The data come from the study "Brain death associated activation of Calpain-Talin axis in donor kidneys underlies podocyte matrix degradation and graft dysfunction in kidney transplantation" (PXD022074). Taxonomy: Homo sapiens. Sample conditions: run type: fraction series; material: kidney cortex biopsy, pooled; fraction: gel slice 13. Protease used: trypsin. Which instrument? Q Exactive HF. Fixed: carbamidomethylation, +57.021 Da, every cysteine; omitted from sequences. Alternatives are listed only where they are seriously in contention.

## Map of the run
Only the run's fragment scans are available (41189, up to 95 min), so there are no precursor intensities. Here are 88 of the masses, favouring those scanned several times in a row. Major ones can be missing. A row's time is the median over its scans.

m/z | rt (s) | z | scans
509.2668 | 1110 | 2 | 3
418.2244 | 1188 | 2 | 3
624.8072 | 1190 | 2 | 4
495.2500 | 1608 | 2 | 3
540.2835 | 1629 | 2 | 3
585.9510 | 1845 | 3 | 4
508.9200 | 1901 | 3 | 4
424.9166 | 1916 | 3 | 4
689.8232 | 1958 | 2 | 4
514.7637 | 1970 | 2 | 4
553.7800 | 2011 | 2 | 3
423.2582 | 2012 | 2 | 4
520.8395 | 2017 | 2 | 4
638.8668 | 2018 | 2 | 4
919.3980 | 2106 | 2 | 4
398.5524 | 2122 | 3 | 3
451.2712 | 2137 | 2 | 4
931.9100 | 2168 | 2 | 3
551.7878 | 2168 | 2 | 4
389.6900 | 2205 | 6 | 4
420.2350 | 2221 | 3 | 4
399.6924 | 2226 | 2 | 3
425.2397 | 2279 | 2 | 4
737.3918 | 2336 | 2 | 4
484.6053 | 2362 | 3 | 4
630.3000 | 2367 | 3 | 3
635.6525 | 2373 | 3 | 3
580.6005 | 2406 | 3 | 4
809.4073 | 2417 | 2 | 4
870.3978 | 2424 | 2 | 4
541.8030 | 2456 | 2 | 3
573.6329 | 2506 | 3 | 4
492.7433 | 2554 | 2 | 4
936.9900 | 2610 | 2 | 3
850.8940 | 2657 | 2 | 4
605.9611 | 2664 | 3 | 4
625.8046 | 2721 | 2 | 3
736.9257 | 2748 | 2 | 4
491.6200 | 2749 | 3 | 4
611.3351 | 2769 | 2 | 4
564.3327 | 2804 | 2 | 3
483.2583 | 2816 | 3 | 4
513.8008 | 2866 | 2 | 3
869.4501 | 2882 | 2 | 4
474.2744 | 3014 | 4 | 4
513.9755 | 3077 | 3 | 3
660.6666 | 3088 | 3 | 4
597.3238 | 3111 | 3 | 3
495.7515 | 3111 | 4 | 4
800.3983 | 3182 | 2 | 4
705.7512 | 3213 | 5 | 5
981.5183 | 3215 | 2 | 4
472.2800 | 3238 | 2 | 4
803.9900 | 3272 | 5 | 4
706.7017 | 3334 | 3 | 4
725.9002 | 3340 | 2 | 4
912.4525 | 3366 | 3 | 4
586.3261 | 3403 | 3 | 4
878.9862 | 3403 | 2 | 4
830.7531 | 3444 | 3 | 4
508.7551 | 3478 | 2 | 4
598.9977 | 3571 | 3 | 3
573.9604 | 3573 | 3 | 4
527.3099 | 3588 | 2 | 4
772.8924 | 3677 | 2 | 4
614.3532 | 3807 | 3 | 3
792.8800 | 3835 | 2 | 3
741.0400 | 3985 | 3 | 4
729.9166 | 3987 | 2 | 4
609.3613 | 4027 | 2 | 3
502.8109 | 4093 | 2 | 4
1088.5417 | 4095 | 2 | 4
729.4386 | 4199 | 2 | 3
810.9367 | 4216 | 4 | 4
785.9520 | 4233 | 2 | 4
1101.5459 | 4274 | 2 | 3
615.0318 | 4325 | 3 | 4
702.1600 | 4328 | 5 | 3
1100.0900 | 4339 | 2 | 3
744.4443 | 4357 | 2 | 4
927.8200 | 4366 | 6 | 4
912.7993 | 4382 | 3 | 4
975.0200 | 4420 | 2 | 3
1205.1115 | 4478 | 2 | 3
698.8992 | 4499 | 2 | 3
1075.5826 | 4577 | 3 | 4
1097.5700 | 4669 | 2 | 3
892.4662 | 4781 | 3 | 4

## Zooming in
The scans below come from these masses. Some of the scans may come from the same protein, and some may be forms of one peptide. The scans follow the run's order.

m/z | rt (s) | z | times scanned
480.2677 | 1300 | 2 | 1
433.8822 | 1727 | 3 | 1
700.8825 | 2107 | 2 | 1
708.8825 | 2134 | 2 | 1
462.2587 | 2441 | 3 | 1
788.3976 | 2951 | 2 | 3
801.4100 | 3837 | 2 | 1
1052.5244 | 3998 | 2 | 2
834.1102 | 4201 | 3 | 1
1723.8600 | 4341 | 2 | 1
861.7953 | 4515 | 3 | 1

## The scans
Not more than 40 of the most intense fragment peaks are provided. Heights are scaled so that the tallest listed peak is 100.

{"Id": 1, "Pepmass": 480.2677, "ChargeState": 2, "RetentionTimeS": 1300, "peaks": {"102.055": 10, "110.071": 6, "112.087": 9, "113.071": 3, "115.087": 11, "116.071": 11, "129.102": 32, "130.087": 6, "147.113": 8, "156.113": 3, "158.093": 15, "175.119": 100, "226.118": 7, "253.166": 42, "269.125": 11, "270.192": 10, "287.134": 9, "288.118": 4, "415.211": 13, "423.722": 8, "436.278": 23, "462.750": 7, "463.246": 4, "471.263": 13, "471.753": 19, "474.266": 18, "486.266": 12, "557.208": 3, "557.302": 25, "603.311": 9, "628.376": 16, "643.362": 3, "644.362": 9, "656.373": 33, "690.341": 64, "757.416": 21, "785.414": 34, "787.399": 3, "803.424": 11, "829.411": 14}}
Peak assignments: 175.119 (y1), 690.341 (y6), 253.166 (b2-NH3), 785.414 (b7), 656.373 (b6), 557.302 (b5), 757.416 (a7), 471.753 (p-NH3++), 474.266 (y4), 628.376 (a6), 158.093 (y1-NH3), 829.411 (y7-NH3), 415.211 (y7-NH3++), 471.263 (p-H2O++), 486.266 (b4), 102.055 (E immonium), 270.192 (b2), 603.311 (y5), 287.134 (y2-NH3), 112.087 (R-NH3 immonium), 423.722 (y7++), 288.118 (int SEA)
Leading candidate: LRSEAVER
Conf.: 99%
From: UBX domain-containing protein 6 (UBXN6, Q9BZV1)

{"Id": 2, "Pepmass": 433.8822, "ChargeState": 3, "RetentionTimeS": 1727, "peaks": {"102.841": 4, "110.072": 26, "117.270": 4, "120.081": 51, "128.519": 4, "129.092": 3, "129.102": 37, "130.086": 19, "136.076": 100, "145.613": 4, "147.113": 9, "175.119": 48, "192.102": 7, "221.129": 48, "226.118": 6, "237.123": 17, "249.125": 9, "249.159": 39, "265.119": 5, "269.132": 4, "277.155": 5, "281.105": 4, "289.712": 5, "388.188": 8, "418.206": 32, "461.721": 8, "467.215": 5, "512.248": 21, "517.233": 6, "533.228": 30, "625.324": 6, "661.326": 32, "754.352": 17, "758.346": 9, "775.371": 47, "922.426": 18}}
Peak assignments: 136.076 (Y immonium), 120.081 (F immonium), 221.129 (int TF-CO), 175.119 (y1), 775.371 (y6), 249.159 (a2), 661.326 (y5), 418.206 (y3), 533.228 (y4), 512.248 (y8++), 922.426 (y7), 237.123 (int YT-CO), 758.346 (y6-NH3), 249.125 (int TF), 388.188 (y6++), 461.721 (y7++), 265.119 (int YT), 277.155 (b2)
Leading candidate: IYTFNKDQDR
Conf.: 99%
From: UBX domain-containing protein 6 (UBXN6, Q9BZV1)

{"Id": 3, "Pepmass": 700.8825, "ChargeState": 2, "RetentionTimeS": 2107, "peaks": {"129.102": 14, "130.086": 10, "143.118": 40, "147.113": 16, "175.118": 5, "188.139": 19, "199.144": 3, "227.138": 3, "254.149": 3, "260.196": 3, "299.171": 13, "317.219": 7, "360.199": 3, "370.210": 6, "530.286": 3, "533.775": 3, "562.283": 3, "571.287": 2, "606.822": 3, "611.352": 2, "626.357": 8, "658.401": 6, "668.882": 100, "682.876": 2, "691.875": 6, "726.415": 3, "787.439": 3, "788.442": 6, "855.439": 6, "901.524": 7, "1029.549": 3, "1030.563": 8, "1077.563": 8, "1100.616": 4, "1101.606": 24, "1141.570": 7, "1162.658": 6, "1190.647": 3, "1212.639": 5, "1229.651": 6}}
Peak assignments: 668.882 (p-CH4SO++), 147.113 (y1), 129.102 (y1-H2O), 130.086 (y1-NH3), 1077.563 (b10-CH4SO), 1141.570 (b10), 317.219 (y3), 691.875 (p-H2O++), 855.439 (b7), 260.196 (y2), 1190.647 (b11-CH4SO), 562.283 (b10-H2O++), 726.415 (y7-CH4SO), 199.144 (a2), 227.138 (b2), 533.775 (b9-H2O++), 571.287 (b10++), 611.352 (b5)
Leading candidate: [Delta:H(2)C(2)]-ISVREPM[Oxidation]QTGIK
Conf.: 85%
From: ATP synthase F(1) complex subunit alpha, mitochondrial (ATP5F1A, P25705)

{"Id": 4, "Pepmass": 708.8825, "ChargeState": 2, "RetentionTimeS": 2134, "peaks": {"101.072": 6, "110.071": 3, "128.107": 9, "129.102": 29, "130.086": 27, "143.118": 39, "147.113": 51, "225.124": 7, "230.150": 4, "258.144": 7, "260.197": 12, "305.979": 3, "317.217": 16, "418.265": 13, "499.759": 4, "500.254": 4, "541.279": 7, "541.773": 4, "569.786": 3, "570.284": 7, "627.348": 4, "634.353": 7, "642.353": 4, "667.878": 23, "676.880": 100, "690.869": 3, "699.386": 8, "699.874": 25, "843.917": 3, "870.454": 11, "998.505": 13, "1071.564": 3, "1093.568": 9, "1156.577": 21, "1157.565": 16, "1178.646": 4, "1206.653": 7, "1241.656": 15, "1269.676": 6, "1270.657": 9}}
Peak assignments: 676.880 (p-CH4SO++), 147.113 (y1), 129.102 (y1-H2O), 130.086 (y1-NH3), 699.874 (p-H2O++), 317.217 (y3), 1157.565 (b10), 418.265 (y4), 260.197 (y2), 1093.568 (b10-CH4SO), 1270.657 (b11), 128.107 (a1), 225.124 (b2-H2O), 1206.653 (b11-CH4SO), 570.284 (b10-H2O++), 101.072 (Q immonium), 500.254 (b8++), 627.348 (b5), 541.773 (b9-H2O++)
Leading candidate: [Acetyl]-ISVREPM[Oxidation]QTGIK
Conf.: 40%
From: ATP synthase F(1) complex subunit alpha, mitochondrial (ATP5F1A, P25705), if the peptide is right

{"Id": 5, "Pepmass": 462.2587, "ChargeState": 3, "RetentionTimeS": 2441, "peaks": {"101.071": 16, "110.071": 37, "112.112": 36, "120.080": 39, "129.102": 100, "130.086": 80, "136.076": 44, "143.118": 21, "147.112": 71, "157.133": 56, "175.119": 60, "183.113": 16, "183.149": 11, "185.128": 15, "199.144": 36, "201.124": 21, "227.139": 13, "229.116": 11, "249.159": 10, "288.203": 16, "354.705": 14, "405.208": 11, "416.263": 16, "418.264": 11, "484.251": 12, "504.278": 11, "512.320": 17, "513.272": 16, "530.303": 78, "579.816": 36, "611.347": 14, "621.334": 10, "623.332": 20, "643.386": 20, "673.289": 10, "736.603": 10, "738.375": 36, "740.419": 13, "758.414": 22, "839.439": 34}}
Compared with scan 3, the neutral mass is about 16.00 Da lighter. Recurring here: that scan's b2, b5 and y1. Moved by the same mass: that scan's b7 to 839.439.
Peak assignments: 129.102 (y1-H2O), 130.086 (y1-NH3), 147.112 (y1), 579.816 (y10++), 112.112 (a1), 199.144 (a2), 839.439 (b7), 201.124 (y4-NH3++), 623.332 (y11++), 101.071 (Q immonium), 611.347 (b5), 354.705 (b6++), 227.139 (b2), 484.251 (b8++), 418.264 (y4)
Leading candidate: [Delta:H(2)C(2)]-ISVREPMQTGIK
Conf.: 80%
From: ATP synthase F(1) complex subunit alpha, mitochondrial (ATP5F1A, P25705), if the peptide is right

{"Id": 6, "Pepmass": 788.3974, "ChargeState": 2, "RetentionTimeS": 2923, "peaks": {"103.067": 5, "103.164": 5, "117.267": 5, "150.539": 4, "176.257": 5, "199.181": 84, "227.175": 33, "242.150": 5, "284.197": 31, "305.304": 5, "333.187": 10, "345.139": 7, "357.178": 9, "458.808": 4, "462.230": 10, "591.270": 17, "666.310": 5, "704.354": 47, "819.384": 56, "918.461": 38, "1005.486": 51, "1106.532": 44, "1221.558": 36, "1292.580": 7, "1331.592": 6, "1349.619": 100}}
Peak assignments: 1349.619 (y13), 199.181 (a2), 819.384 (y7), 1005.486 (y9), 704.354 (y6), 1106.532 (y10), 918.461 (y8), 1221.558 (y11), 227.175 (b2), 284.197 (b3), 591.270 (y5), 333.187 (y3), 462.230 (y4), 357.178 (int LGAD), 345.139 (int GADT), 1331.592 (y13-H2O), 666.310 (y13-H2O++), 242.150 (int LGA)
Leading candidate: ILGADTSVDLEETGR
Conf.: 99%
From: ATP synthase F(1) complex subunit alpha, mitochondrial (ATP5F1A, P25705)

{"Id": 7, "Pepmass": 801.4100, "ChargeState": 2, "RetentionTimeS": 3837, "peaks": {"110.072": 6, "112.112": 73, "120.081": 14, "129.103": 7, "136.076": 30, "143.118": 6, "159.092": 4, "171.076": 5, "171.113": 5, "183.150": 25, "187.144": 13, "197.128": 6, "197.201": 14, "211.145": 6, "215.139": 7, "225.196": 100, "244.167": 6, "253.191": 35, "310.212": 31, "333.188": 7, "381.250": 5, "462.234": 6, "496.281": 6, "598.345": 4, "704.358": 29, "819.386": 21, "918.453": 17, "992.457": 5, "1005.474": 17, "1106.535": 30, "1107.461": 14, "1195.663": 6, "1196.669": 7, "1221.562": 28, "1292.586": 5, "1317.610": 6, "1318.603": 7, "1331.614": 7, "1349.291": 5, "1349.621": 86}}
Against scan 6, the neutral mass is about 26.03 Da heavier. The peaks in common include scan 6's y3, y4, y6, y7, y8, y10, y11 and y13.
Peak assignments: 225.196 (a2), 1349.621 (y13), 112.112 (a1), 253.191 (b2), 310.212 (b3), 1106.535 (y10), 704.358 (y6), 1221.562 (y11), 819.386 (y7), 918.453 (y8), 333.188 (y3), 1331.614 (y13-H2O), 462.234 (y4), 143.118 (int LG-CO), 496.281 (b5), 1292.586 (y12), 381.250 (b4), 171.113 (int LG)
Leading candidate: [Delta:H(2)C(2)]-ILGADTSVDLEETGR
Conf.: 75%
From: ATP synthase F(1) complex subunit alpha, mitochondrial (ATP5F1A, P25705), if the peptide is right

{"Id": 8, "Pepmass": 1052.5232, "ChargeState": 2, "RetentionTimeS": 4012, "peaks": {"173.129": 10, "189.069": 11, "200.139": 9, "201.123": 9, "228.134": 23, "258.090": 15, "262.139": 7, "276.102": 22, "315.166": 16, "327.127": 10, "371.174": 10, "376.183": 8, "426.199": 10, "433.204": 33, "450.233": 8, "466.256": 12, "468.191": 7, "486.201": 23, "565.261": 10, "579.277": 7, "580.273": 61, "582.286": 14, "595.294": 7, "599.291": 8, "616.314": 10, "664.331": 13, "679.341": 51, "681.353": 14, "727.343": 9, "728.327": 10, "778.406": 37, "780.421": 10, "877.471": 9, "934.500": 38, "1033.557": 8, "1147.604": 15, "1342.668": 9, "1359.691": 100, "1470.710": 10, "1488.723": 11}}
Peak assignments: 1359.691 (y13), 580.273 (y5), 679.341 (y6), 934.500 (y9), 778.406 (y7), 433.204 (y4), 228.134 (int LN), 486.201 (b5-NH3), 276.102 (b3), 315.166 (int SLN), 258.090 (b3-H2O), 1147.604 (y11), 582.286 (int PDNVGV), 189.069 (b2), 1488.723 (y14), 1470.710 (y14-H2O), 616.314 (b6), 173.129 (int SL-CO), 728.327 (b7-NH3), 426.199 (int PDNV), 327.127 (int PDN), 371.174 (b4-H2O), 1342.668 (y13-NH3), 200.139 (int LN-CO), 201.123 (int SL), 877.471 (y8), 727.343 (b7-H2O), 376.183 (y3), 599.291 (b6-NH3), 1033.557 (y10), 262.139 (y2)
Leading candidate: GMSLNLEPDNVGVVVFGNDK
Conf.: 99%
From: ATP synthase F(1) complex subunit alpha, mitochondrial (ATP5F1A, P25705)

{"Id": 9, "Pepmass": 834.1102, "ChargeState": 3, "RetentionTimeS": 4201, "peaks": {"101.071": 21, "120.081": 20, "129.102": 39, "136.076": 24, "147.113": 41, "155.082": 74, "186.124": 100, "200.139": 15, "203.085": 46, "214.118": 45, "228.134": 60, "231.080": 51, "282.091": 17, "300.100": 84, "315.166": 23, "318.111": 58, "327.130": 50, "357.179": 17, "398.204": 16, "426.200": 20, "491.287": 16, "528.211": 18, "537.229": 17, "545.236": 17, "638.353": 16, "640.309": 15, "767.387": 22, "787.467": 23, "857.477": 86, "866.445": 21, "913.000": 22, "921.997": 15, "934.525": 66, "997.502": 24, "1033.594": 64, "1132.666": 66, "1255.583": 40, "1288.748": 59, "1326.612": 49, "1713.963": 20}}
Peak assignments: 186.124 (int NV-CO), 857.477 (y16++), 300.100 (b3-H2O), 934.525 (y8), 1132.666 (y10), 1033.594 (y9), 228.134 (int LN), 1288.748 (y12), 318.111 (b3), 231.080 (b2), 327.130 (int PDN), 203.085 (a2), 214.118 (int NV), 147.113 (y1), 129.102 (y1-H2O), 787.467 (y7), 315.166 (int SLN), 913.000 (y17-H2O++), 120.081 (F immonium), 1713.963 (y16), 528.211 (b5-NH3), 545.236 (b5), 921.997 (y17++), 640.309 (b6-H2O), 200.139 (int LN-CO)
Leading candidate: [Delta:H(2)C(2)]-GM[Oxidation]SLNLEPDNVGVVVFGNDKLIK
Conf.: 85%
From: ATP synthase F(1) complex subunit alpha, mitochondrial (ATP5F1A, P25705)

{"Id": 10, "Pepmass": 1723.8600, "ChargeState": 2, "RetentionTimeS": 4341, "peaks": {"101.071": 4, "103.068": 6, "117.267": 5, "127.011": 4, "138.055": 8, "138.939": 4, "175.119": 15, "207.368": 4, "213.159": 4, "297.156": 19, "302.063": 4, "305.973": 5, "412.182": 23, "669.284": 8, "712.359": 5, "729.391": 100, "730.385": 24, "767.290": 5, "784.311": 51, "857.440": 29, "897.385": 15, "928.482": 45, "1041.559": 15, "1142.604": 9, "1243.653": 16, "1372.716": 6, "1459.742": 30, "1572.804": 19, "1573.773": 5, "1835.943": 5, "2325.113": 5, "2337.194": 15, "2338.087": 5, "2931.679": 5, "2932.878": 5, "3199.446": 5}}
Peak assignments: 729.391 (y6), 928.482 (y8), 1459.742 (y13), 857.440 (y7), 412.182 (int PAQD), 1572.804 (y14), 297.156 (int PAQ), 1243.653 (y11), 2337.194 (y20), 1041.559 (y9), 175.119 (y1), 1142.604 (y10), 669.284 (int PAQDQE), 1372.716 (y12), 712.359 (y6-NH3), 101.071 (Q immonium), 213.159 (b2)
Leading candidate: VLLPAQDQEDPEEFYVLSETTLAQPQSLER with an M+1 precursor
Conf.: 85%
From: UBX domain-containing protein 6 (UBXN6, Q9BZV1)

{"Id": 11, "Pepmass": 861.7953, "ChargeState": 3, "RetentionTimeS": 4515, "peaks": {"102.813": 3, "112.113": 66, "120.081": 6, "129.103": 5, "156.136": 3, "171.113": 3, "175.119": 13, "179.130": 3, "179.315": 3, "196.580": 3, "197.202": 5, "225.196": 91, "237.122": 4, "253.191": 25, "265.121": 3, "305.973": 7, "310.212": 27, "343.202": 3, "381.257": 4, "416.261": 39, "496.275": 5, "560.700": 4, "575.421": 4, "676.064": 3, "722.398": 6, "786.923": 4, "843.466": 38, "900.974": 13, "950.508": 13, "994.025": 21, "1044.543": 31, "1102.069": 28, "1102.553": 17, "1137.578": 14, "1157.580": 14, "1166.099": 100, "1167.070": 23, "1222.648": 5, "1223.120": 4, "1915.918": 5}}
Peak assignments: 1166.099 (y23++), 225.196 (a2), 112.113 (a1), 416.261 (y4), 843.466 (y16++), 1044.543 (y20++), 1102.069 (y21++), 310.212 (b3), 253.191 (b2), 994.025 (y19++), 1137.578 (y22++), 1157.580 (y23-NH3++), 900.974 (y17++), 175.119 (y1), 950.508 (y18++), 722.398 (y14++), 496.275 (b5), 1222.648 (y24++), 786.923 (y15++), 171.113 (int LG)
Leading candidate: [Delta:H(2)C(2)]-ILGADTSVDLEETGRVLSIGDGIAR
Conf.: 80%
From: ATP synthase F(1) complex subunit alpha, mitochondrial (ATP5F1A, P25705), if the peptide is right

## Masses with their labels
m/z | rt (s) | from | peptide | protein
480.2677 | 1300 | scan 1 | LRSEAVER | UBXN6
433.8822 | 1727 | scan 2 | IYTFNKDQDR | UBXN6
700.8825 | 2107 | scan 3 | [Delta:H(2)C(2)]-ISVREPM[Oxidation]QTGIK | ATP5F1A
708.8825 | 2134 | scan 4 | [Acetyl]-ISVREPM[Oxidation]QTGIK (only a guess) | ATP5F1A, if the peptide is right
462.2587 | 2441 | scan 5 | [Delta:H(2)C(2)]-ISVREPMQTGIK (uncertain) | ATP5F1A, if the peptide is right
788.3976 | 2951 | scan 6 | ILGADTSVDLEETGR | ATP5F1A
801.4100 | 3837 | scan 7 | [Delta:H(2)C(2)]-ILGADTSVDLEETGR (uncertain) | ATP5F1A, if the peptide is right
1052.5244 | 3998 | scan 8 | GMSLNLEPDNVGVVVFGNDK | ATP5F1A
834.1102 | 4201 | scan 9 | [Delta:H(2)C(2)]-GM[Oxidation]SLNLEPDNVGVVVFGNDKLIK | ATP5F1A
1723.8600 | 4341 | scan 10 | VLLPAQDQEDPEEFYVLSETTLAQPQSLER with an M+1 precursor | UBXN6
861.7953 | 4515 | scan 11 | [Delta:H(2)C(2)]-ILGADTSVDLEETGRVLSIGDGIAR (uncertain) | ATP5F1A, if the peptide is right

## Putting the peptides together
- Scans 1, 2 and 10: 3 peptides of UBX domain-containing protein 6 (UBXN6, Q9BZV1). These scans cover residues 161-170, 226-255 and 306-313 of its 441 residues.
- Scans 3, 6, 8 and 9: 4 peptides of ATP synthase F(1) complex subunit alpha, mitochondrial (ATP5F1A, P25705). These scans cover residues 59-73, 104-126 and 183-194 of its 553 residues. Scans 4, 5, 7 and 11 may belong here too.